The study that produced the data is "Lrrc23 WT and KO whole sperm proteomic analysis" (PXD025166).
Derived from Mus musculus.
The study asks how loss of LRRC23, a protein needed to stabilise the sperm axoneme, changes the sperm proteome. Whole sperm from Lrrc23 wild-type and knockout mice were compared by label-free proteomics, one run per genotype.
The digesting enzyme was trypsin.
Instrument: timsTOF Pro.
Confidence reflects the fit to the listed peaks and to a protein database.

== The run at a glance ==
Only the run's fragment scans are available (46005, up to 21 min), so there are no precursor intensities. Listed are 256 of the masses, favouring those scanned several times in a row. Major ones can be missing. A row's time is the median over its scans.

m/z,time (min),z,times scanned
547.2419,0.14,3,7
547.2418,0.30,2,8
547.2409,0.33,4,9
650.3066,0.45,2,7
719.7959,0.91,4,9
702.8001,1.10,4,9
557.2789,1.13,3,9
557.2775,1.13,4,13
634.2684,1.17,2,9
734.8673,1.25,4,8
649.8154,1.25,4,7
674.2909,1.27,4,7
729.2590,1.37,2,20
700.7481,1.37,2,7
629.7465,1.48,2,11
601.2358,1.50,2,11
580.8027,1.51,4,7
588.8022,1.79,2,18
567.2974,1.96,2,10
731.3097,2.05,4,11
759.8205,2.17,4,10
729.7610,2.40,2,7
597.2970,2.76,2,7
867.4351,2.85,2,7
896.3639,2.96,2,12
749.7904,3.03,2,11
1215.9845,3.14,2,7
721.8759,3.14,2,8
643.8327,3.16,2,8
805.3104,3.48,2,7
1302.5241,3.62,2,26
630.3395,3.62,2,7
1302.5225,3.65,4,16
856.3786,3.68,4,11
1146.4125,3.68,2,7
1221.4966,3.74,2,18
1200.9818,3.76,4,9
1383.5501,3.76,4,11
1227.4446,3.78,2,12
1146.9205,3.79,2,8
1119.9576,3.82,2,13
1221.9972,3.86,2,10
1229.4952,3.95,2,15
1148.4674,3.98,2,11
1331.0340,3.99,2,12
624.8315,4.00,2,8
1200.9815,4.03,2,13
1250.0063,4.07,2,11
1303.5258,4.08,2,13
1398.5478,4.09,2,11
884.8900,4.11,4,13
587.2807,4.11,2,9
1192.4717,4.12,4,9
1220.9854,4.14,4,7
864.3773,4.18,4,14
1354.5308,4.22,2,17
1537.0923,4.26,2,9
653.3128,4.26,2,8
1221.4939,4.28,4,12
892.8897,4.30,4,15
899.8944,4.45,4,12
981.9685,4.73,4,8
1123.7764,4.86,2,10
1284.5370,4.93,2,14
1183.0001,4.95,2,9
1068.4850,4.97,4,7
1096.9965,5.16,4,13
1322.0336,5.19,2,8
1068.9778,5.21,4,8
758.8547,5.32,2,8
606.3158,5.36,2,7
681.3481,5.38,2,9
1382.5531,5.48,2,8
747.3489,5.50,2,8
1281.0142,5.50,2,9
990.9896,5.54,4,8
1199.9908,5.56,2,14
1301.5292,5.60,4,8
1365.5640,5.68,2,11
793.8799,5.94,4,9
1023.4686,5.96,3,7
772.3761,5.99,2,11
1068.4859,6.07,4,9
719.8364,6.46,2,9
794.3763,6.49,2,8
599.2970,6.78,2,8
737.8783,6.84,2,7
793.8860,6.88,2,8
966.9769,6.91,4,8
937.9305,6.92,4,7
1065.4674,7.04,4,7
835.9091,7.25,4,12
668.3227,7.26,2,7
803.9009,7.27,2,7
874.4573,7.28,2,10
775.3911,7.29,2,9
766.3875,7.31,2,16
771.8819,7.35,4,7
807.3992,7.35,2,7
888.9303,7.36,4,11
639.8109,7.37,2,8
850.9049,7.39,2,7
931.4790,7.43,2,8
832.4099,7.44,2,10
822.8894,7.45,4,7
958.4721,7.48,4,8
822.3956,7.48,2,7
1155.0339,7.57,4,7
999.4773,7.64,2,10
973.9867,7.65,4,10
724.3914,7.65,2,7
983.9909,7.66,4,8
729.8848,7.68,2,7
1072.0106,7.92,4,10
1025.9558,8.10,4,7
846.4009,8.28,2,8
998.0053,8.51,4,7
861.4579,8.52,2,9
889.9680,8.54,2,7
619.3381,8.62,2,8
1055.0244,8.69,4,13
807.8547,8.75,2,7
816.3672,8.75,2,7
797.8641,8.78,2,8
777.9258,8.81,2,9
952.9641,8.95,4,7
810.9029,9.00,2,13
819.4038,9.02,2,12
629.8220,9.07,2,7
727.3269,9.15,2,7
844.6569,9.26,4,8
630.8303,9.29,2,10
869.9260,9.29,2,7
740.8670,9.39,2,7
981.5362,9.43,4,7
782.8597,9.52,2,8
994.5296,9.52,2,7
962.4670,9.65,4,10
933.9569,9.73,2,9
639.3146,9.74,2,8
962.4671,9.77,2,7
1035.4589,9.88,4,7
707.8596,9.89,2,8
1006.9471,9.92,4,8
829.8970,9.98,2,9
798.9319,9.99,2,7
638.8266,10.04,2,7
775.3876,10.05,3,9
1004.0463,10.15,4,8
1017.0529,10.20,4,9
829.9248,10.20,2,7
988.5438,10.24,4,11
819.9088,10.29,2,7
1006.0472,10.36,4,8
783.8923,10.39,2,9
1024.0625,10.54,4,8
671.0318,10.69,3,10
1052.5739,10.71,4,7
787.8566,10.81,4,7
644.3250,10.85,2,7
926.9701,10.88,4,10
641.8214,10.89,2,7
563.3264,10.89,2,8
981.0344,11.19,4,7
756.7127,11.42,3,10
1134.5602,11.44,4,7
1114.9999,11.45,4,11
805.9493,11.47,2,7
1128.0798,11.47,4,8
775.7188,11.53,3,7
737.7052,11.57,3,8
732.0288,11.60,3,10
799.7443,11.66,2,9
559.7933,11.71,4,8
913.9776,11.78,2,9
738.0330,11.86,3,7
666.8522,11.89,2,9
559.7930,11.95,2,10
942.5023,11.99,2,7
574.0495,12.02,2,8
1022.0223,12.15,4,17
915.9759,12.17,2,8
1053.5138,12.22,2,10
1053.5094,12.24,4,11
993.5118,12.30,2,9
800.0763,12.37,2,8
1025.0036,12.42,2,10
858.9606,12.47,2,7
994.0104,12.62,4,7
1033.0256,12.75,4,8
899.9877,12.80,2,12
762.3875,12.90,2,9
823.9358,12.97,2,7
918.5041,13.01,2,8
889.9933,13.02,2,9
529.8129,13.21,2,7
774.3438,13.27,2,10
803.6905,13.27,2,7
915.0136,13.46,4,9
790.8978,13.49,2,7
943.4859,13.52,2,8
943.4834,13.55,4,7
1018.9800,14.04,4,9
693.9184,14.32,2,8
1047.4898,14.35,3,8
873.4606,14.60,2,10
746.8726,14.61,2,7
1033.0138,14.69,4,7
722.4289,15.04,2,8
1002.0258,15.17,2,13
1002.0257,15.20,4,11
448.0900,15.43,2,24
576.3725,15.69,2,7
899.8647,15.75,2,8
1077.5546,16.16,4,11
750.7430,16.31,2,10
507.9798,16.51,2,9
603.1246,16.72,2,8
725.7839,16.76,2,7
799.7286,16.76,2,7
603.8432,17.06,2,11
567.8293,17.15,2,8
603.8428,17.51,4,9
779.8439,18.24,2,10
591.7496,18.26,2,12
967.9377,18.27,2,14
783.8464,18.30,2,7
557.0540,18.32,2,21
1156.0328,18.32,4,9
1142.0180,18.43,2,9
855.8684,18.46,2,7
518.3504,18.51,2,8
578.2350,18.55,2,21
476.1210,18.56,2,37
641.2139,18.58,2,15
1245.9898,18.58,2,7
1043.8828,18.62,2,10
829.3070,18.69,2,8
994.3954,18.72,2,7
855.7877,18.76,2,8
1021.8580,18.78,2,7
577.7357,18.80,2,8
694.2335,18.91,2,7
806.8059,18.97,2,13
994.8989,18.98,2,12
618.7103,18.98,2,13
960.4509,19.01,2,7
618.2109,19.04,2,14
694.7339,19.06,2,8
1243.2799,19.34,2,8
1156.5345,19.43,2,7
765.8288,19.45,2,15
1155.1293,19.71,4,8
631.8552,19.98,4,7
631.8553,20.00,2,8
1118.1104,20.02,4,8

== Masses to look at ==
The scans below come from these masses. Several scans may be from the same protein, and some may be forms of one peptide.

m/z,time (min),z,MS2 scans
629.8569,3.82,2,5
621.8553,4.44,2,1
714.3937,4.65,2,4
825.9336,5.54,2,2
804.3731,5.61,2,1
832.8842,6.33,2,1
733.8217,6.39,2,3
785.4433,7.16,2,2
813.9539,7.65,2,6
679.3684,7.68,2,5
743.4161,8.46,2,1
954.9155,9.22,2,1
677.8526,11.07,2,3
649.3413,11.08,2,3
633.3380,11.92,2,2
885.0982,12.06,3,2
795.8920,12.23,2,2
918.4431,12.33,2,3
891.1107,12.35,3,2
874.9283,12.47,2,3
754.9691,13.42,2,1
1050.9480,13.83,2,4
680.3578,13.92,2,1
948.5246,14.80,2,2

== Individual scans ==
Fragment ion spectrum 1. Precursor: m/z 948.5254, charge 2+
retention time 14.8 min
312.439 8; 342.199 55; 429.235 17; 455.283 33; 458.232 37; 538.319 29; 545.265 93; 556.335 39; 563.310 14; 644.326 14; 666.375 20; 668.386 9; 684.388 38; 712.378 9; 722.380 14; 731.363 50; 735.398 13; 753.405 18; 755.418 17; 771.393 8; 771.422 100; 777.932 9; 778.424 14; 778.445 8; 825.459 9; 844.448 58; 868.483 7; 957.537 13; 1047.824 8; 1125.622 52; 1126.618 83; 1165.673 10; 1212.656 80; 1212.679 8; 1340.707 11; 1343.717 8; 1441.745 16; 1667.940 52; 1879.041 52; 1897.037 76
Hits:
1. DILLTQSPAILSVSPGER: confident, 99%
Source protein: Monoclonal 11D8 anti-human butyrylcholinesterase (BChE) light chain (A0A0M4KEQ7)
Fragment matches: 342.199 [b3]; 455.283 [b4]; 458.232 [y4]; 538.319 [b5-H2O]; 545.265 [y5]; 556.335 [b5]; 563.310 [y11^2+]; 644.326 [y6]; 666.375 [b6-H2O]; 684.388 [b6]; 712.378 [y14-H2O^2+]; 731.363 [y7]; 753.405 [b7-H2O]; 771.422 [b7]; 777.932 [y15^2+]; 825.459 [y16-H2O^2+]; 844.448 [y8]; 868.483 [b8]; 957.537 [y9]; 1125.622 [y11]; 1165.673 [b11]; 1212.656 [y12]; 1340.707 [y13]; 1441.745 [y14]; 1667.940 [y16]

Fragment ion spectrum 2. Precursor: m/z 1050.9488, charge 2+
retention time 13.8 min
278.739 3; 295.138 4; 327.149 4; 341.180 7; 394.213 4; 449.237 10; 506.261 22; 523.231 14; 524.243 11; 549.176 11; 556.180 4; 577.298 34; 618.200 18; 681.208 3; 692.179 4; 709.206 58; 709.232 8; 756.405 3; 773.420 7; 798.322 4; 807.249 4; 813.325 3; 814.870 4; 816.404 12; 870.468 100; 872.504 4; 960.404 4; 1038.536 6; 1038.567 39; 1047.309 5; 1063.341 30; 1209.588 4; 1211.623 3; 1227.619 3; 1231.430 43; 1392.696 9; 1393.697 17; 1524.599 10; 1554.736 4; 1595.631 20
Hits:
1. C[Carbamidomethyl]C[Carbamidomethyl]VEC[Carbamidomethyl]PPC[Carbamidomethyl]PAPPVAGPSVF: fairly confident, 90%
Source protein: IgG2 (IGHG2, A0A4E9G461)
Fragment matches: 341.180 [internal GPSV]; 449.237 [y4]; 506.261 [y5]; 523.231 [internal PPC[Carbamidomethyl]PA]; 549.176 [b4]; 577.298 [y6]; 681.208 [a5]; 709.206 [b5]; 773.420 [y8]; 870.468 [y9]; 1038.567 [y11]; 1063.341 [b8]; 1231.430 [b10]; 1392.696 [y14]; 1524.599 [b13]; 1595.631 [b14]

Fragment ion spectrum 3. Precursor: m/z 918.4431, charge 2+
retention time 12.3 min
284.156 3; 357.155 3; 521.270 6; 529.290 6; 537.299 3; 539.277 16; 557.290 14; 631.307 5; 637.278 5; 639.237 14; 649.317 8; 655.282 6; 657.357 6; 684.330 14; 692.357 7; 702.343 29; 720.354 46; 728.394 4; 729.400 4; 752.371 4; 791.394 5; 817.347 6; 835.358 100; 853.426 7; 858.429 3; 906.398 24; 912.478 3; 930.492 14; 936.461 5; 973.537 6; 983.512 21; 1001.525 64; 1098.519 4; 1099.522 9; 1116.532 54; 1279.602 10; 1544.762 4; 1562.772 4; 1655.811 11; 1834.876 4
Hits:
1. TTAPSVYPLAPVC[Carbamidomethyl]GGTTGS: fairly confident, 90%
Source protein: Ig-like domain-containing protein (Q9D8L4)
Fragment matches: 357.155 [internal PVC[Carbamidomethyl]]; 539.277 [b6-H2O]; 557.290 [b6]; 639.237 [y7]; 657.357 [internal PSVYPL]; 692.357 [a7]; 702.343 [b7-H2O]; 720.354 [b7]; 817.347 [y9-H2O]; 835.358 [y9]; 906.398 [y10]; 912.478 [b9-H2O]; 930.492 [b9]; 973.537 [a10]; 983.512 [b10-H2O]; 1001.525 [b10]; 1098.519 [y12-H2O]; 1116.532 [y12]; 1279.602 [y13]; 1655.811 [b17-H2O]

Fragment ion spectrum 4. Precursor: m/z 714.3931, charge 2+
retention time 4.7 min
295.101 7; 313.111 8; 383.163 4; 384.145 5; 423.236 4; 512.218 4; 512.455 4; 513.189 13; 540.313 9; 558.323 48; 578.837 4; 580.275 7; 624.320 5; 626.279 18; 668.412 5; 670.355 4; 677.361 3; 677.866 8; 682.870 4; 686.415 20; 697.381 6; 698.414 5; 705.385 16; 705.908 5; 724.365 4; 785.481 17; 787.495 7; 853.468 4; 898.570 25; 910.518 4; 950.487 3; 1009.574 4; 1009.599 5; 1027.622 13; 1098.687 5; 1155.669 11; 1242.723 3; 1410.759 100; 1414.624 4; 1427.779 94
Hits:
1. [Carbamidomethyl]-QSGAELVKPGASVK: doubtful, 30%
Source protein: Ig-like domain-containing protein (Q9D8L4), if the peptide is right
Fragment matches: 313.111 [b3-NH3]; 383.163 [b4-H2O]; 384.145 [b4-NH3]; 512.218 [b5-H2O]; 513.189 [b5-NH3]; 540.313 [y6-H2O]; 558.323 [y6]; 626.279 [b6-NH3]; 668.412 [y7-H2O]; 686.415 [y7]; 705.385 [precursor-H2O^2+]; 724.365 [b7-H2O]; 785.481 [y8]; 898.570 [y9]; 950.487 [b9-NH3]; 1009.599 [y10-H2O]; 1027.622 [y10]; 1155.669 [y12]; 1242.723 [y13]; 1427.779 [precursor]

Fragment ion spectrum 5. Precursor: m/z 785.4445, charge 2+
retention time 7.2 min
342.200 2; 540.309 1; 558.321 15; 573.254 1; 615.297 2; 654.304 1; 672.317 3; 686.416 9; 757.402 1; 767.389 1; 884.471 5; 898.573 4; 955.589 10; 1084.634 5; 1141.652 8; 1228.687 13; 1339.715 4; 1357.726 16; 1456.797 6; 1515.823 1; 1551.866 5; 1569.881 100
Hits:
1. LVESGEGLVKPGGSLK: confident, 99%
Source protein: a variant or close relative of Ig-like domain-containing protein (Q9D8L4)
Fragment matches: 342.200 [b3]; 540.309 [y6-H2O]; 558.321 [y6]; 615.297 [b6]; 654.304 [b7-H2O]; 672.317 [b7]; 686.416 [y7]; 767.389 [b8-H2O]; 884.471 [b9]; 898.573 [y9]; 955.589 [y10]; 1084.634 [y11]; 1141.652 [y12]; 1228.687 [y13]; 1339.715 [y14-H2O]; 1357.726 [y14]; 1456.797 [y15]; 1569.881 [precursor]

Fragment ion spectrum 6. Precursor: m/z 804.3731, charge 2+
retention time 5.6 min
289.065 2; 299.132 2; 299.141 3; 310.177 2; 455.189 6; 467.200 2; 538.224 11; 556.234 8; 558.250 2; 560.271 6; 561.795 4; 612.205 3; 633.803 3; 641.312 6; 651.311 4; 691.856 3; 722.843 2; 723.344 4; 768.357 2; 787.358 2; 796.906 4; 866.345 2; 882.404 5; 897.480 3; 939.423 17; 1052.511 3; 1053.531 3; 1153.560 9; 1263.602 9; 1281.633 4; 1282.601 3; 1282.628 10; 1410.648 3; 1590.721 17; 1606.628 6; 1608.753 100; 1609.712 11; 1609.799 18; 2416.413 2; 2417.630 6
Hits:
1. YYQTIGNHASYYK: confident, 99%
Source protein: 26S proteasome non-ATPase regulatory subunit 13 (Psmd13, Q9WVJ2)
Fragment matches: 299.141 [a2]; 310.177 [y2]; 455.189 [b3]; 538.224 [b4-H2O]; 556.234 [b4]; 560.271 [y4]; 641.312 [y11^2+]; 651.311 [b5-H2O]; 722.843 [y12^2+]; 723.344 [y12^2+ isotope]; 768.357 [y6]; 882.404 [y7]; 939.423 [y8]; 1052.511 [y9]; 1153.560 [y10]; 1263.602 [y11-H2O]; 1281.633 [y11]

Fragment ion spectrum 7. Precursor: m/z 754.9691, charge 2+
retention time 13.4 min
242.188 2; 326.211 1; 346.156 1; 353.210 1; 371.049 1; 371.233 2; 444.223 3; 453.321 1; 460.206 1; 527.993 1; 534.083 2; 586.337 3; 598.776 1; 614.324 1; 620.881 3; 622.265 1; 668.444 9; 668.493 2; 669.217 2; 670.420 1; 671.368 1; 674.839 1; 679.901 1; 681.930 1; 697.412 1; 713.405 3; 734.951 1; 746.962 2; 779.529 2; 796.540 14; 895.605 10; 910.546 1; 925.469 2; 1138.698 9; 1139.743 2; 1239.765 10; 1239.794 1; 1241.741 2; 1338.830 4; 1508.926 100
Hits:
1. [Carbamidomethyl]-LVTGWVKPIIIGR: fairly confident, 90%
Source protein: isocitrate dehydrogenase (NADP(+)) (Idh1, Q0QER9)
Fragment matches: 242.188 [a2]; 326.211 [y6-NH3^2+]; 371.233 [b3]; 444.223 [internal VTGW]; 586.337 [a5]; 614.324 [b5]; 668.444 [y6]; 713.405 [b6]; 779.529 [y7-NH3]; 796.540 [y7]; 895.605 [y8]; 1138.698 [y10]; 1239.765 [y11]; 1338.830 [y12]; 1508.926 [precursor]

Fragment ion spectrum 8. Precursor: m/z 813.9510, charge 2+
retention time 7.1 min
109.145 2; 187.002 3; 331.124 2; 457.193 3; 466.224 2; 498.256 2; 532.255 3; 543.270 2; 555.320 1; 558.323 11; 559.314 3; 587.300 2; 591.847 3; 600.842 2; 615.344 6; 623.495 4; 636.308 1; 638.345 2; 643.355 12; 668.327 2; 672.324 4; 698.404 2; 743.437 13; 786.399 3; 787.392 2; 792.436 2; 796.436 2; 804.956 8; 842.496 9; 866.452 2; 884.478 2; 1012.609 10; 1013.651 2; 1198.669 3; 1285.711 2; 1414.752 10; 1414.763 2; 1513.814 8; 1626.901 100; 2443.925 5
Compared with scan 5, the neutral mass is about 57.01 Da heavier. Shared peaks include scan 5's b7, b9 and y6. Moved by the same mass: that scan's y7 to 743.437, y10 to 1012.609, y12 to 1198.669, y13 to 1285.711, y14 to 1414.752.
Hits:
1. LVESGEGLVK[Carbamidomethyl]PGGSLK: tentative, 60%
Source protein: a variant or close relative of Ig-like domain-containing protein (Q9D8L4), if the peptide is right
Fragment matches: 331.124 [internal SGEG]; 558.323 [y6]; 643.355 [y13^2+]; 672.324 [b7]; 743.437 [y7]; 804.956 [precursor-H2O^2+]; 842.496 [y8]; 866.452 [b9-H2O]; 884.478 [b9]; 1012.609 [y10]; 1198.669 [y12]; 1285.711 [y13]; 1414.752 [y14]; 1513.814 [y15]; 1626.901 [precursor]

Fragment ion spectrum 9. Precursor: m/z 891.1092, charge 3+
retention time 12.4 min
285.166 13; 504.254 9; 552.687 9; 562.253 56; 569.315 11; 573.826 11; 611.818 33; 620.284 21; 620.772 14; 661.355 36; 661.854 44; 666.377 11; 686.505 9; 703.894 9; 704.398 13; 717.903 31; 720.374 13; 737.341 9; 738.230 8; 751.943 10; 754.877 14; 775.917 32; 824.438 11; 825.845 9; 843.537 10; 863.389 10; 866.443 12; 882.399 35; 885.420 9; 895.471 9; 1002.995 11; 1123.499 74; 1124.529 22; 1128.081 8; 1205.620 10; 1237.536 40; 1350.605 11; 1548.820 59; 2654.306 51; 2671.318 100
Hits:
1. QRPGQGLEWIGVINPGSGGTNYNEK: fairly confident, 90%
Source protein: a variant or close relative of Ig-like domain-containing protein (Q9D8L4)
Fragment matches: 285.166 [b2]; 562.253 [y11^2+]; 611.818 [b11^2+]; 661.355 [b12^2+]; 661.854 [b12^2+ isotope]; 717.903 [b13^2+]; 720.374 [b7-NH3]; 866.443 [b8]; 882.399 [y8]; 885.420 [precursor-NH3^3+]; 895.471 [b17^2+]; 1123.499 [y11]; 1205.620 [b11-NH3]; 1237.536 [y12]; 1350.605 [y13]; 1548.820 [b14]; 2671.318 [precursor]

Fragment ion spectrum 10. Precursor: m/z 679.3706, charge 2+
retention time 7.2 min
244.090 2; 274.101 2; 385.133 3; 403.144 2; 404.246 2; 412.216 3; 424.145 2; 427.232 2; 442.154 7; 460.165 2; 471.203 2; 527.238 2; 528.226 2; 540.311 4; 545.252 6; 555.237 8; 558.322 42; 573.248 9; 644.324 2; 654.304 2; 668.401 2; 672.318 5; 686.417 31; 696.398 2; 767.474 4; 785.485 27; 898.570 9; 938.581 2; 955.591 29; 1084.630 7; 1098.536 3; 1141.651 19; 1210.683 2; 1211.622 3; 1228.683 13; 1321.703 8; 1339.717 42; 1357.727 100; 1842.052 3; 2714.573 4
Compared with scan 5, this peptide measures about 212.15 Da lighter. Shared peaks include scan 5's y6, y7, y9, y10, y11, y12 and y13. Shifted by that mass: scan 5's b6 to 403.144 (b4 here), b7 to 460.165 (b5 here), b9 to 672.318 (b7 here).
Hits:
1. ESGEGLVKPGGSLK: confident, 99%
Source protein: a variant or close relative of Ig-like domain-containing protein (Q9D8L4)
Fragment matches: 244.090 [internal GEG]; 274.101 [b3]; 385.133 [b4-H2O]; 403.144 [b4]; 404.246 [y4]; 412.216 [internal PGGSL]; 442.154 [b5-H2O]; 460.165 [b5]; 540.311 [y6-H2O]; 545.252 [a6]; 555.237 [b6-H2O]; 558.322 [y6]; 573.248 [b6]; 644.324 [a7]; 654.304 [b7-H2O]; 668.401 [y7-H2O]; 672.318 [b7]; 686.417 [y7]; 767.474 [y8-H2O]; 785.485 [y8]; 898.570 [y9]; 955.591 [y10]; 1084.630 [y11]; 1098.536 [b12]; 1141.651 [y12]; 1210.683 [y13-H2O]; 1211.622 [b13]; 1228.683 [y13]; 1357.727 [precursor]

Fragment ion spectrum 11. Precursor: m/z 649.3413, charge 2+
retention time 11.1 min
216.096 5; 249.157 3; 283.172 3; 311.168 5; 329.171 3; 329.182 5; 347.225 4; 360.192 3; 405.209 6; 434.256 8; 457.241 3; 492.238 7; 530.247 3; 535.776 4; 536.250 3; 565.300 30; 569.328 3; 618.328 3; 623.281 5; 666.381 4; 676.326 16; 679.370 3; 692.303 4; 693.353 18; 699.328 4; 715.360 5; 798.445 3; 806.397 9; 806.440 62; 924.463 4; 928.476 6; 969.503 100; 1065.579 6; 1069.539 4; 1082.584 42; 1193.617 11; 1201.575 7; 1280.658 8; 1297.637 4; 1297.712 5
Hits:
1. NTLYLQMSSLK: confident, 99%
Source protein: MAb 44B1 heavy chain (HC, A0A0E4B366)
Fragment matches: 216.096 [b2]; 311.168 [b3-H2O]; 329.182 [b3]; 347.225 [y3]; 405.209 [internal YLQ]; 434.256 [y4]; 492.238 [b4]; 536.250 [internal YLQM]; 565.300 [y5]; 676.326 [y6-NH3]; 693.353 [y6]; 715.360 [b6-H2O]; 806.440 [y7]; 969.503 [y8]; 1065.579 [y9-NH3]; 1082.584 [y9]

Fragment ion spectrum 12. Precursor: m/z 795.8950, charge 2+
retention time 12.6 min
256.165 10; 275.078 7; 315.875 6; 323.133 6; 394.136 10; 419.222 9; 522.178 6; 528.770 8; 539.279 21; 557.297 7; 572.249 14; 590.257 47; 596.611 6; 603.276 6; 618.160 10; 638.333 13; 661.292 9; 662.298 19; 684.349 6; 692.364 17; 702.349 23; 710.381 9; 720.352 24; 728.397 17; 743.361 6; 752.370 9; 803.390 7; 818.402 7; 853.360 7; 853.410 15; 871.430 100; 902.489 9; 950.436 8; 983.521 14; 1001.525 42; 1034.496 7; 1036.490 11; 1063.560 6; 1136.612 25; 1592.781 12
Against scan 3, this peptide measures about 245.10 Da lighter. Recurring here: that scan's b6, b7 and b10. Shifted by that mass: scan 3's y7 to 394.136 (y4 here), y9 to 590.257 (y6 here), y10 to 661.292 (y7 here), y12 to 871.430 (y9 here), y13 to 1034.496 (y10 here).
Hits:
1. TTAPSVYPLAPVC[Carbamidomethyl]GGT: fairly confident, 90%
Source protein: Ig-like domain-containing protein (Q9D8L4)
Fragment matches: 275.078 [internal C[Carbamidomethyl]GG]; 394.136 [y4]; 539.279 [b6-H2O]; 557.297 [b6]; 572.249 [y6-H2O]; 590.257 [y6]; 638.333 [internal PLAPVC[Carbamidomethyl]]; 661.292 [y7]; 702.349 [b7-H2O]; 720.352 [b7]; 853.410 [y9-H2O]; 871.430 [y9]; 983.521 [b10-H2O]; 1001.525 [b10]; 1034.496 [y10]

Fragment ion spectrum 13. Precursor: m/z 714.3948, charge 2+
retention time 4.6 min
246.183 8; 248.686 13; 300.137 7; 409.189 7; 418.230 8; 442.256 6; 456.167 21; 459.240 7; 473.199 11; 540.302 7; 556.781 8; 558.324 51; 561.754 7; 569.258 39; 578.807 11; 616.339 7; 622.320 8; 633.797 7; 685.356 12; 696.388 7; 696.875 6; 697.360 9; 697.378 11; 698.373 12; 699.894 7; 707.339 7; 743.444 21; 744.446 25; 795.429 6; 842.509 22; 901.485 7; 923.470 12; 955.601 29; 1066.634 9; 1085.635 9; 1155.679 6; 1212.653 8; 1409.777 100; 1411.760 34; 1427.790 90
Hits:
1. QSGAELVK[Carbamidomethyl]PGASVK: tentative, 40%
Source protein: Ig-like domain-containing protein (Q9D8L4), if the peptide is right
Fragment matches: 246.183 [y2]; 456.167 [b5-NH3]; 473.199 [b5]; 558.324 [y6]; 569.258 [b6-NH3]; 685.356 [b7]; 743.444 [y7]; 842.509 [y8]; 955.601 [y9]; 1066.634 [y10-H2O]; 1155.679 [y11]; 1427.790 [precursor]

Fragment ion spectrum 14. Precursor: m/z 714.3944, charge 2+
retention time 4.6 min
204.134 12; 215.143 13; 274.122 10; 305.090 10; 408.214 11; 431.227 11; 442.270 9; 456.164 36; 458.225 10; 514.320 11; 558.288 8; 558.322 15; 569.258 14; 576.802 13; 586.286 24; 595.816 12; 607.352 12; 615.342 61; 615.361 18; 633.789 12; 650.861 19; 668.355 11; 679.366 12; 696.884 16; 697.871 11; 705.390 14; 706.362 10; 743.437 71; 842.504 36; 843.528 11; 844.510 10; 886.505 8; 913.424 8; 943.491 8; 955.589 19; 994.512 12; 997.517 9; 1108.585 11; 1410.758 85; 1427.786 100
Hits:
1. QSGAELVK[Carbamidomethyl]PGASVK: doubtful, 15%
2. QSGAELVKPGASVK[Carbamidomethyl]: doubtful, 15%
Too few site-determining ions to place the modification firmly.
Source protein: Ig-like domain-containing protein (Q9D8L4), if the peptide is right
Fragment matches, taking the likeliest candidate: 558.322 [y6]; 569.258 [b6-NH3]; 705.390 [precursor-H2O^2+]; 743.437 [y7]; 842.504 [y8]; 955.589 [y9]; 1427.786 [precursor]

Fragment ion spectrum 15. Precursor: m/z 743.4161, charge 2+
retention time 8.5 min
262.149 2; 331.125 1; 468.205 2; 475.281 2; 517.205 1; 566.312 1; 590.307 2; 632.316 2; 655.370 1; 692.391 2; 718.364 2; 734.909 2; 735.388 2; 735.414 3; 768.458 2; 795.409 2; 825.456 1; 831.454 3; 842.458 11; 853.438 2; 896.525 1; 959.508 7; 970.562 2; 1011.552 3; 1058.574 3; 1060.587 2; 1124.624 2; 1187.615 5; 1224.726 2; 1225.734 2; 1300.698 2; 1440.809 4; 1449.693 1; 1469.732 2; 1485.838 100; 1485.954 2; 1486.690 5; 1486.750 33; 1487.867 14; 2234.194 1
Hits:
1. VRSLAQLQDSQLK: fairly confident, 90%
Source protein: Golgin subfamily A member 4 (Golga4, Q91VW5)
Fragment matches: 475.281 [y4]; 590.307 [y5]; 655.370 [b6]; 718.364 [y6]; 734.909 [precursor-NH3^2+]; 735.414 [precursor-NH3^2+ isotope]; 768.458 [b7]; 831.454 [y7]; 896.525 [b8]; 959.508 [y8]; 1011.552 [b9]

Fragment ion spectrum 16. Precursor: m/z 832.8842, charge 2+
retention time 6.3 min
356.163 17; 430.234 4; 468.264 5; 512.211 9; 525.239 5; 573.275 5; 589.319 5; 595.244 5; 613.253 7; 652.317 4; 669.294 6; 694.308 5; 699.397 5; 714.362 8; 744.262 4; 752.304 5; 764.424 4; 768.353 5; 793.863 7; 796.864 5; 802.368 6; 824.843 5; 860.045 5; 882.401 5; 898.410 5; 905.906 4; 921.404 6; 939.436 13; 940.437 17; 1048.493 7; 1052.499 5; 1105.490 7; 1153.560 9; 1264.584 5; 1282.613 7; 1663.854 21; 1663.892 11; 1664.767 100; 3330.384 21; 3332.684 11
Relative to scan 6, the neutral mass is about 57.02 Da heavier. The peaks in common include that scan's y6, y7, y8, y9 and y10. Shifted by that mass: scan 6's b3 to 512.211, b4 to 613.253.
Hits:
1. [Carbamidomethyl]-YYQTIGNHASYYK: leaning, 70%
Source protein: 26S proteasome non-ATPase regulatory subunit 13 (Psmd13, Q9WVJ2), if the peptide is right
Fragment matches: 356.163 [a2]; 512.211 [b3]; 595.244 [b4-H2O]; 613.253 [b4]; 669.294 [b11-H2O^2+]; 768.353 [y6]; 882.401 [y7]; 921.404 [y8-H2O]; 939.436 [y8]; 1052.499 [y9]; 1105.490 [b9]; 1153.560 [y10]; 1264.584 [y11-NH3]

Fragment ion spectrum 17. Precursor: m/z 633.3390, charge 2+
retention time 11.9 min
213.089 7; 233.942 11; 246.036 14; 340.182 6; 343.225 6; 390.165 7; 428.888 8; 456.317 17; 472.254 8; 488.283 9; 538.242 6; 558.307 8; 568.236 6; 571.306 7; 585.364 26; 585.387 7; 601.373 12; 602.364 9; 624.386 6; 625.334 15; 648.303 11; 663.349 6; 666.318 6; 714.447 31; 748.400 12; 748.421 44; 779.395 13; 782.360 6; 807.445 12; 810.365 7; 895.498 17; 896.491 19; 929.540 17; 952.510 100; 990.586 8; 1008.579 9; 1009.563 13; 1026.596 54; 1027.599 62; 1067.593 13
Hits:
1. EAIGFYEPIVK: confident, 99%
Source protein: Intraflagellar transport protein 70B (Ift70b, Q9CY00) (or a close relative)
Fragment matches: 390.165 [internal YEP]; 456.317 [y4]; 585.364 [y5]; 748.421 [y6]; 810.365 [b7]; 895.498 [y7]; 952.510 [y8]

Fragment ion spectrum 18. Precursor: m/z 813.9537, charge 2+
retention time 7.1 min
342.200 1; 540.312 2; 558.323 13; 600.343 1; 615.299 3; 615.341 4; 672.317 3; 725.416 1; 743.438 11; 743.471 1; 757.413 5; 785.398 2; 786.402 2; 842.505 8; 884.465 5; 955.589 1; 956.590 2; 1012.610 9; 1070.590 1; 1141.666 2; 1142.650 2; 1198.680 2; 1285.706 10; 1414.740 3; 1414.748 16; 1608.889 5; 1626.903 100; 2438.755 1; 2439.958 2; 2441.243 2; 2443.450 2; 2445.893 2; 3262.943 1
Relative to scan 5, the neutral mass is about 57.02 Da heavier. Shared peaks include that scan's b3, b6, b7, b9 and y6. Shifted by that mass: that scan's y7 to 743.438, y9 to 955.589, y10 to 1012.610, y12 to 1198.680, y13 to 1285.706.
Hits:
1. LVESGEGLVK[Carbamidomethyl]PGGSLK: leaning, 75%
Source protein: a variant or close relative of Ig-like domain-containing protein (Q9D8L4), if the peptide is right
Fragment matches: 342.200 [b3]; 540.312 [y6-H2O]; 558.323 [y6]; 615.299 [b6]; 672.317 [b7]; 743.438 [y7]; 757.413 [y15^2+]; 785.398 [b8]; 842.505 [y8]; 884.465 [b9]; 955.589 [y9]; 956.590 [y9 isotope]; 1012.610 [y10]; 1198.680 [y12]; 1285.706 [y13]; 1414.748 [y14]; 1626.903 [precursor]

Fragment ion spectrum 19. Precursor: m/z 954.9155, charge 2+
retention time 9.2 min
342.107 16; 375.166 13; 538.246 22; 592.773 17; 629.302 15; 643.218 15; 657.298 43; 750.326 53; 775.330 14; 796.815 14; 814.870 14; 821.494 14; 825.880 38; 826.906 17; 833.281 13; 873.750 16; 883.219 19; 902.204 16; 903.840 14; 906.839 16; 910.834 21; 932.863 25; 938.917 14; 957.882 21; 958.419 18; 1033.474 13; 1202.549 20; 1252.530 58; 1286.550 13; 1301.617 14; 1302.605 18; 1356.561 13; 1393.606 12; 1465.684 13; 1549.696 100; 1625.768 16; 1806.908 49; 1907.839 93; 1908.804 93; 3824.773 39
Hits:
1. EETPVTPFEESTEEER: fairly confident, 90%
Source protein: Sperm surface protein Sp17 (Spa17, Q62252)
Fragment matches: 538.246 [b5-H2O]; 750.326 [y6]; 825.880 [y14^2+]; 1252.530 [y10]; 1549.696 [y13]

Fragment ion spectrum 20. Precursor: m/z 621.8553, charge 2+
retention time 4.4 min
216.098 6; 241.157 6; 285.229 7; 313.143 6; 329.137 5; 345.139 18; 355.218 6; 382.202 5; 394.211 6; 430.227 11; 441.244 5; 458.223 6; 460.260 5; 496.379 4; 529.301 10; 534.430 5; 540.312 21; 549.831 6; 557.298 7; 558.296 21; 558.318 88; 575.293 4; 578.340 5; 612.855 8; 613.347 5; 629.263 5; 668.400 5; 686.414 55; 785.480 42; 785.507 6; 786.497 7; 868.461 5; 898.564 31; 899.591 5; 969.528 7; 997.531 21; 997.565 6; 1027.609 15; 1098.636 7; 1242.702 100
Hits:
1. SGAELVKPGASVK: confident, 99%
Source protein: Ig-like domain-containing protein (Q9D8L4)
Fragment matches: 216.098 [b3]; 345.139 [b4]; 430.227 [a5]; 458.223 [b5]; 540.312 [y6-H2O]; 549.831 [y11^2+]; 557.298 [b6]; 558.318 [y6]; 578.340 [y12^2+]; 612.855 [precursor-H2O^2+]; 613.347 [precursor-NH3^2+]; 668.400 [y7-H2O]; 686.414 [y7]; 785.480 [y8]; 898.564 [y9]; 969.528 [a11]; 997.531 [b11]; 1027.609 [y10]; 1098.636 [y11]; 1242.702 [precursor]

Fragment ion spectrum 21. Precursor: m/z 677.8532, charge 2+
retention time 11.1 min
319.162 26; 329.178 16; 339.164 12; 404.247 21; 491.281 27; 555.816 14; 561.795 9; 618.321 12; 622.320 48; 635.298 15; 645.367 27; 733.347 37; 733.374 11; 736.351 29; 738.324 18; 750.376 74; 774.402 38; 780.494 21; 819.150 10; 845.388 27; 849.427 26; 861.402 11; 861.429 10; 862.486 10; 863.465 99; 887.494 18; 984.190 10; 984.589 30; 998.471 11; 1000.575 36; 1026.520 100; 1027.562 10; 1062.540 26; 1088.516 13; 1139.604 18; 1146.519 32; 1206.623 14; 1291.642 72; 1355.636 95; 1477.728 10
Hits: not identified

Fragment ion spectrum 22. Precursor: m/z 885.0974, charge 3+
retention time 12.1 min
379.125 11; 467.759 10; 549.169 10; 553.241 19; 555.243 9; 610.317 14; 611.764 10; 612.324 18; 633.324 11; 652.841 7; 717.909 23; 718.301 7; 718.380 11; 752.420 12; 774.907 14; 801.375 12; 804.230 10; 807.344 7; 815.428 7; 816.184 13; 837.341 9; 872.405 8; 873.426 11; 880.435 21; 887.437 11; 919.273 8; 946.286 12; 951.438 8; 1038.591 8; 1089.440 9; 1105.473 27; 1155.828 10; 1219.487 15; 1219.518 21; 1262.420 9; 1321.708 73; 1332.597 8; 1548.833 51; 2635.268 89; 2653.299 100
Hits:
1. QRPGQGLEWIGVINPGSGGT[Dehydrated]NYNEK: doubtful, 20%
2. QRPGQGLEWIGVINPGSGGTNYNE[Dehydrated]K: doubtful, 10%
3. QRPGQGLEWIGVINPGS[Dehydrated]GGTNYNEK: doubtful, 5%
Too few site-determining ions to place the modification firmly.
Source protein: a variant or close relative of Ig-like domain-containing protein (Q9D8L4), if the peptide is right
Fragment matches, taking the likeliest candidate: 553.241 [y11^2+]; 652.841 [b12-NH3^2+]; 774.907 [b14^2+]; 807.344 [y7]; 1105.473 [y11]; 1219.518 [y12]; 1332.597 [y13]

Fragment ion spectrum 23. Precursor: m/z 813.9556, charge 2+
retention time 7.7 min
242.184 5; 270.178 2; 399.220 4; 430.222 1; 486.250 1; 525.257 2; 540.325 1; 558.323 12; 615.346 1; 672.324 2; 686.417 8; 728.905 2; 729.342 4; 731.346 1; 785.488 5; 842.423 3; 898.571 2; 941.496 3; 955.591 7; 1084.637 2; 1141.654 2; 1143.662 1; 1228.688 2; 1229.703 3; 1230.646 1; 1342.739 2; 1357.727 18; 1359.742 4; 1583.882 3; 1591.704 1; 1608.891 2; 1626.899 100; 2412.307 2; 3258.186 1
Against scan 5, this peptide measures about 57.02 Da heavier. Shared peaks include scan 5's y6, y7, y9, y10, y11, y12, y13 and y14. Shifted by that mass: that scan's b3 to 399.220, b6 to 672.324, b7 to 729.342, b9 to 941.496.
Hits:
1. [Carbamidomethyl]-LVESGEGLVKPGGSLK: fairly confident, 85%
Source protein: a variant or close relative of Ig-like domain-containing protein (Q9D8L4)
Fragment matches: 242.184 [a2]; 270.178 [b2]; 399.220 [b3]; 486.250 [b4]; 558.323 [y6]; 672.324 [b6]; 686.417 [y7]; 728.905 [y15^2+]; 729.342 [b7]; 785.488 [y8]; 842.423 [b8]; 898.571 [y9]; 941.496 [b9]; 955.591 [y10]; 1084.637 [y11]; 1141.654 [y12]; 1228.688 [y13]; 1357.727 [y14]; 1626.899 [precursor]

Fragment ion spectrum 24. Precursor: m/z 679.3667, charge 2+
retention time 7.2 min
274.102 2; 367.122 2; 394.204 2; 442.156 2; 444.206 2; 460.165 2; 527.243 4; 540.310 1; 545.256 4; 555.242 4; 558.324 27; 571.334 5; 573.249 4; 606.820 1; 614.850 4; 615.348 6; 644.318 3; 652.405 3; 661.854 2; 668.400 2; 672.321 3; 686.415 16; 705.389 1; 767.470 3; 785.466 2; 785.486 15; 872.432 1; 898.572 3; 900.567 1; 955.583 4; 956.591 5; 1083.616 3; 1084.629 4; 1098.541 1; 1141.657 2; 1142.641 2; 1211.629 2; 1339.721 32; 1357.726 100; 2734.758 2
The same precursor as scan 10 and at about the same time. The peaks in common include that scan's b13, y6, y7, y8, y9, y10, y11 and y12.
Hits:
1. ESGEGLVKPGGSLK: confident, 99%
Source protein: a variant or close relative of Ig-like domain-containing protein (Q9D8L4)
Fragment matches: 274.102 [b3]; 442.156 [b5-H2O]; 460.165 [b5]; 540.310 [y6-H2O]; 545.256 [a6]; 555.242 [b6-H2O]; 558.324 [y6]; 571.334 [y12^2+]; 573.249 [b6]; 614.850 [y13^2+]; 615.348 [y13^2+ isotope]; 668.400 [y7-H2O]; 672.321 [b7]; 686.415 [y7]; 767.470 [y8-H2O]; 785.486 [y8]; 898.572 [y9]; 955.583 [y10]; 956.591 [y10 isotope]; 1084.629 [y11]; 1098.541 [b12]; 1141.657 [y12]; 1211.629 [b13]; 1357.726 [precursor]

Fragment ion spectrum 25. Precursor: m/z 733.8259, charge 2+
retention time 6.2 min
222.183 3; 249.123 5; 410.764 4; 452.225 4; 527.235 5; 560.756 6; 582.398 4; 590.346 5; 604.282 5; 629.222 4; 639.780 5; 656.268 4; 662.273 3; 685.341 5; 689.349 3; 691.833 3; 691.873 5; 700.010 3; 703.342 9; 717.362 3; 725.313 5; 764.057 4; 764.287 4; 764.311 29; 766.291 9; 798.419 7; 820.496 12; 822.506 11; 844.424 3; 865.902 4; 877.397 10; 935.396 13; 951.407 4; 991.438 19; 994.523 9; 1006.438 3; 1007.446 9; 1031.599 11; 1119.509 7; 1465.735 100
Hits:
1. FEAQNIC[Carbamidomethyl]YEHR: confident, 99%
Source protein: isocitrate dehydrogenase (NADP(+)) (Idh1, Q0QER9)
Fragment matches: 249.123 [a2]; 604.282 [y4]; 703.342 [b6]; 725.313 [precursor-NH3^2+]; 764.311 [y5]; 877.397 [y6]; 991.438 [y7]

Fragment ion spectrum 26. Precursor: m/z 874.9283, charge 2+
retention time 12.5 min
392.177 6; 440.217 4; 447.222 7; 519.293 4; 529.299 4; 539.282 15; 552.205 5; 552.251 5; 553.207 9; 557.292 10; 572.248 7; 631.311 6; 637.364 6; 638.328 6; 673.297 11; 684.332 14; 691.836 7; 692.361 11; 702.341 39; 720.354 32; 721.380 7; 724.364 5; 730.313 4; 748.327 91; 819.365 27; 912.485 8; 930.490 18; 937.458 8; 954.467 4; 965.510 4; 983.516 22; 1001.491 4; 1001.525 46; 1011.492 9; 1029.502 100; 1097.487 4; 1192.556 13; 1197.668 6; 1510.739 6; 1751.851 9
Compared with scan 3, the neutral mass is about 87.03 Da lighter. The peaks in common include scan 3's b6, b7, b9 and b10. Moved by the same mass: that scan's y7 to 552.205 (y6 here), y9 to 748.327 (y8 here), y10 to 819.365 (y9 here), y12 to 1029.502 (y11 here), y13 to 1192.556 (y12 here).
Hits:
1. TTAPSVYPLAPVC[Carbamidomethyl]GGTTG: fairly confident, 90%
Source protein: Ig-like domain-containing protein (Q9D8L4)
Fragment matches: 392.177 [y5]; 440.217 [b5-H2O]; 447.222 [internal PSVY]; 529.299 [a6]; 539.282 [b6-H2O]; 552.205 [y6]; 557.292 [b6]; 572.248 [internal PVC[Carbamidomethyl]GGT]; 638.328 [internal PLAPVC[Carbamidomethyl]]; 692.361 [a7]; 702.341 [b7-H2O]; 720.354 [b7]; 730.313 [y8-H2O]; 748.327 [y8]; 819.365 [y9]; 912.485 [b9-H2O]; 930.490 [b9]; 983.516 [b10-H2O]; 1001.525 [b10]; 1011.492 [y11-H2O]; 1029.502 [y11]; 1192.556 [y12]

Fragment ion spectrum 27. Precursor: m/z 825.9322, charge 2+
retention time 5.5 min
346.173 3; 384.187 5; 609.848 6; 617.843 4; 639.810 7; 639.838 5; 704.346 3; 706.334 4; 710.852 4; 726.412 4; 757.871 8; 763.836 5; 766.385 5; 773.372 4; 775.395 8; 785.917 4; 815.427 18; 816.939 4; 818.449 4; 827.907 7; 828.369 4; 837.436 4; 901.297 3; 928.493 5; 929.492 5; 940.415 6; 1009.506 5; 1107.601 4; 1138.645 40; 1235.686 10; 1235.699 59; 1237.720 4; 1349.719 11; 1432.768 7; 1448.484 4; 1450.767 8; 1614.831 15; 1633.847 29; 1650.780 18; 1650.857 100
Hits:
1. EATNPPIIQE[Carbamidomethyl]EKPK: doubtful, 25%
2. EATNPPIIQEE[Carbamidomethyl]KPK: doubtful, 25%
3. EATNPPIIQEEK[Carbamidomethyl]PK: doubtful, 20%
Too few site-determining ions to place the modification firmly.
Source protein: Protein disulfide-isomerase A3 (Pdia3, P27773), if the peptide is right
Fragment matches, taking the likeliest candidate: 704.346 [b12^2+]; 706.334 [b7-NH3]; 815.427 [y6]; 928.493 [y7]; 929.492 [y7 isotope]; 1138.645 [y9]; 1235.699 [y10]; 1349.719 [y11]; 1432.768 [y12-H2O]; 1450.767 [y12]

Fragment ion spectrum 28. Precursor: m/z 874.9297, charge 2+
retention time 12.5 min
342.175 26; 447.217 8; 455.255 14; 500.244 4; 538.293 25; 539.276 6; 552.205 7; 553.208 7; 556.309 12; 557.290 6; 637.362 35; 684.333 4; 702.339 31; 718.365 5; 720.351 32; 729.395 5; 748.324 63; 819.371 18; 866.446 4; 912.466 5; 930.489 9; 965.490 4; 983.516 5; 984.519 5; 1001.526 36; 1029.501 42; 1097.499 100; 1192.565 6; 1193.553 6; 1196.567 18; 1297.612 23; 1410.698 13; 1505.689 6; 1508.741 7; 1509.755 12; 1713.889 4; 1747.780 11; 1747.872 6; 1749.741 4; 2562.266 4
The same precursor as scan 26 and at about the same time. Shared peaks include that scan's b7, b9, b10, y6, y8, y9, y11 and y12.
Hits:
1. TTAPSVYPLAPVC[Carbamidomethyl]GGTTG: fairly confident, 90%
Source protein: Ig-like domain-containing protein (Q9D8L4)
Fragment matches: 539.276 [b6-H2O]; 552.205 [y6]; 557.290 [b6]; 702.339 [b7-H2O]; 720.351 [b7]; 748.324 [y8]; 819.371 [y9]; 912.466 [b9-H2O]; 930.489 [b9]; 983.516 [b10-H2O]; 984.519 [b10-H2O isotope]; 1001.526 [b10]; 1029.501 [y11]; 1192.565 [y12]

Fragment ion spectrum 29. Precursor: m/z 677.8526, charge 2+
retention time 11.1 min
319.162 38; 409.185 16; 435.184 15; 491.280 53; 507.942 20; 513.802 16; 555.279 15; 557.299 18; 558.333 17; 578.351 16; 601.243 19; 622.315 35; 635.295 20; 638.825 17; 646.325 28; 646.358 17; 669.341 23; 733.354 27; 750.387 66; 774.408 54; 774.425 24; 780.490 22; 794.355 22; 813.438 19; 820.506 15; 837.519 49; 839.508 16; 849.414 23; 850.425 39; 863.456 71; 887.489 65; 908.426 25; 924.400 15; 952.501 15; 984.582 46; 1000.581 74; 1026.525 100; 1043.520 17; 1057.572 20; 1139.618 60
Hits:
1. NTLYLQMSSLK[Carbamidomethyl]: doubtful, 25%
2. NTLYLQM[Carbamidomethyl]SSLK: doubtful, 15%
Too few site-determining ions to place the modification firmly.
Source protein: MAb 44B1 heavy chain (HC, A0A0E4B366), if the peptide is right
Fragment matches, taking the likeliest candidate: 491.280 [y4]; 622.315 [y5]; 669.341 [precursor-NH3^2+]; 733.354 [y6-NH3]; 750.387 [y6]; 863.456 [y7]; 1026.525 [y8]; 1139.618 [y9]

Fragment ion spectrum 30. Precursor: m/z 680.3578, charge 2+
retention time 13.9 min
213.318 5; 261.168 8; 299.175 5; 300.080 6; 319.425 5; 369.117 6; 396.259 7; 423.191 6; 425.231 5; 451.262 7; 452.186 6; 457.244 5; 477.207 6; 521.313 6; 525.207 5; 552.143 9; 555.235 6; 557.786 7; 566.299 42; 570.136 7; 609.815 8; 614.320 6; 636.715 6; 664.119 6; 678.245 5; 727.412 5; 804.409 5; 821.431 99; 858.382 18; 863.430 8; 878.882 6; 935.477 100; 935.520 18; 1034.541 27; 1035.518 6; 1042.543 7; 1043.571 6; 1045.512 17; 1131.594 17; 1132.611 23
Hits:
1. DIPVNPLC[Carbamidomethyl]IYR: confident, 99%
Source protein: Antithrombin-III (Serpinc1, P32261)
Fragment matches: 451.262 [y3]; 557.786 [y9-NH3^2+]; 566.299 [y9^2+]; 804.409 [y6-NH3]; 821.431 [y6]; 935.477 [y7]; 1034.541 [y8]; 1131.594 [y9]

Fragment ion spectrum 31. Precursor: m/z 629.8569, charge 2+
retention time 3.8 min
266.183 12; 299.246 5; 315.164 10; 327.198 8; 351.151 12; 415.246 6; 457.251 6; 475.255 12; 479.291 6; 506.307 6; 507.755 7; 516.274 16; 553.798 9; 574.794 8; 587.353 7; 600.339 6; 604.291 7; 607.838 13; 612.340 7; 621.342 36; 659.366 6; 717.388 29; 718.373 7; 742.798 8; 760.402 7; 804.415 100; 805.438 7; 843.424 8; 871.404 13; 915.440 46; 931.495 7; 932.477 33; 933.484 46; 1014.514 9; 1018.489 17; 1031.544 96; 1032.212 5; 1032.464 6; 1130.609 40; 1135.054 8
Hits:
1. KVVQSLEQTAR: confident, 99%
Source protein: Translin (Tsn, Q62348)
Fragment matches: 299.246 [a3]; 315.164 [internal VQS]; 327.198 [internal VVQ]; 457.251 [y4-H2O]; 475.255 [y4]; 507.755 [y9-NH3^2+]; 516.274 [y9^2+]; 621.342 [precursor-NH3^2+]; 717.388 [y6]; 804.415 [y7]; 915.440 [y8-NH3]; 932.477 [y8]; 1014.514 [y9-NH3]; 1031.544 [y9]; 1130.609 [y10]

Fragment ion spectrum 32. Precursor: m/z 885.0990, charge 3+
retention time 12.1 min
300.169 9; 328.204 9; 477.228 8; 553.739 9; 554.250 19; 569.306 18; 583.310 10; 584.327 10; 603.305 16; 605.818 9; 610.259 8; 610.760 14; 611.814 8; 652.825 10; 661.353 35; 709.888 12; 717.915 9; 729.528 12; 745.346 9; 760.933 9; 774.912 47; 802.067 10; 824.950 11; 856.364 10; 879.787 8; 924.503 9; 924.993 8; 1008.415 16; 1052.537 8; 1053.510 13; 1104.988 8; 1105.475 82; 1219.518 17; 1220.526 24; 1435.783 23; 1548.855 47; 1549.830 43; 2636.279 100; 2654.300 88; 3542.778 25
Hits:
1. QRPGQGLEWIGVINPGSGGT[Dehydrated]NYNEK: doubtful, 15%
2. QRPGQGLEWIGVINPGS[Dehydrated]GGTNYNEK: doubtful, 10%
3. QRPGQGLEWIGVINPGSGGTNYNE[Dehydrated]K: doubtful, 10%
Too few site-determining ions to place the modification firmly.
Source protein: a variant or close relative of Ig-like domain-containing protein (Q9D8L4), if the peptide is right
Fragment matches, taking the likeliest candidate: 583.310 [b10^2+]; 603.305 [b11-NH3^2+]; 610.259 [y12^2+]; 611.814 [b11^2+]; 652.825 [b12-NH3^2+]; 661.353 [b12^2+]; 774.912 [b14^2+]; 1008.415 [y10]; 1052.537 [b9]; 1105.475 [y11]; 1219.518 [y12]; 1220.526 [y12 isotope]; 1548.855 [b14]

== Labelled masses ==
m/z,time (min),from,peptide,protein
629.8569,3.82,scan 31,KVVQSLEQTAR,Tsn
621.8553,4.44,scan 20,SGAELVKPGASVK,Ig-like domain-containing protein (Q9D8L4)
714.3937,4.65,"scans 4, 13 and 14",QSGAELVK[Carbamidomethyl]PGASVK (only a guess),"Ig-like domain-containing protein (Q9D8L4), if the peptide is right"
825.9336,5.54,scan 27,EATNPPIIQE[Carbamidomethyl]EKPK (only a guess),"Pdia3, if the peptide is right"
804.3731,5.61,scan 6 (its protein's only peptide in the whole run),YYQTIGNHASYYK,Psmd13 (rests on one peptide)
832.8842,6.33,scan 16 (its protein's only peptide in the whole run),[Carbamidomethyl]-YYQTIGNHASYYK (uncertain),"Psmd13, if the peptide is right (rests on one peptide)"
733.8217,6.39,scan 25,FEAQNIC[Carbamidomethyl]YEHR,Idh1
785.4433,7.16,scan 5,LVESGEGLVKPGGSLK,a variant or close relative of Ig-like domain-containing protein (Q9D8L4)
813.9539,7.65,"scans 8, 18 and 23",[Carbamidomethyl]-LVESGEGLVKPGGSLK,a variant or close relative of Ig-like domain-containing protein (Q9D8L4)
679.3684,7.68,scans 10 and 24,ESGEGLVKPGGSLK,a variant or close relative of Ig-like domain-containing protein (Q9D8L4)
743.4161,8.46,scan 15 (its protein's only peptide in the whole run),VRSLAQLQDSQLK,Golga4 (rests on one peptide)
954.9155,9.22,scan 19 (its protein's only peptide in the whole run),EETPVTPFEESTEEER,Spa17 (rests on one peptide)
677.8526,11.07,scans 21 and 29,NTLYLQMSSLK[Carbamidomethyl] (only a guess),"MAb 44B1 heavy chain (A0A0E4B366), if the peptide is right"
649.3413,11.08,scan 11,NTLYLQMSSLK,MAb 44B1 heavy chain (A0A0E4B366)
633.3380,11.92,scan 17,EAIGFYEPIVK,Ift70b (or a close relative)
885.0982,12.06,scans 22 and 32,QRPGQGLEWIGVINPGSGGT[Dehydrated]NYNEK (only a guess),"a variant or close relative of Ig-like domain-containing protein (Q9D8L4), if the peptide is right"
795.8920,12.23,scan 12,TTAPSVYPLAPVC[Carbamidomethyl]GGT,Ig-like domain-containing protein (Q9D8L4)
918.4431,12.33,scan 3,TTAPSVYPLAPVC[Carbamidomethyl]GGTTGS,Ig-like domain-containing protein (Q9D8L4)
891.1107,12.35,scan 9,QRPGQGLEWIGVINPGSGGTNYNEK,a variant or close relative of Ig-like domain-containing protein (Q9D8L4)
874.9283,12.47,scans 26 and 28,TTAPSVYPLAPVC[Carbamidomethyl]GGTTG,Ig-like domain-containing protein (Q9D8L4)
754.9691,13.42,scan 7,[Carbamidomethyl]-LVTGWVKPIIIGR,Idh1
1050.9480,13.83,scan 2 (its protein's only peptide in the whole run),C[Carbamidomethyl]C[Carbamidomethyl]VEC[Carbamidomethyl]PPC[Carbamidomethyl]PAPPVAGPSVF,IGHG2 (rests on one peptide)
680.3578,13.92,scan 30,DIPVNPLC[Carbamidomethyl]IYR,Serpinc1
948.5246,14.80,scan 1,DILLTQSPAILSVSPGER,Monoclonal 11D8 anti-human butyrylcholinesterase (BChE) light chain (A0A0M4KEQ7)

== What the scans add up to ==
- Scans 3, 5, 9, 10, 12, 20, 23, 24, 26 and 28: 7 peptides of Ig-like domain-containing protein (Q9D8L4) or of its close relatives. Scans 4, 8, 13, 14, 18, 22 and 32 may belong here too.
- Scans 7 and 25: 2 peptides of isocitrate dehydrogenase (NADP(+)) (Idh1, Q0QER9). These scans cover residues 93-105 and 212-222 of its 378 residues.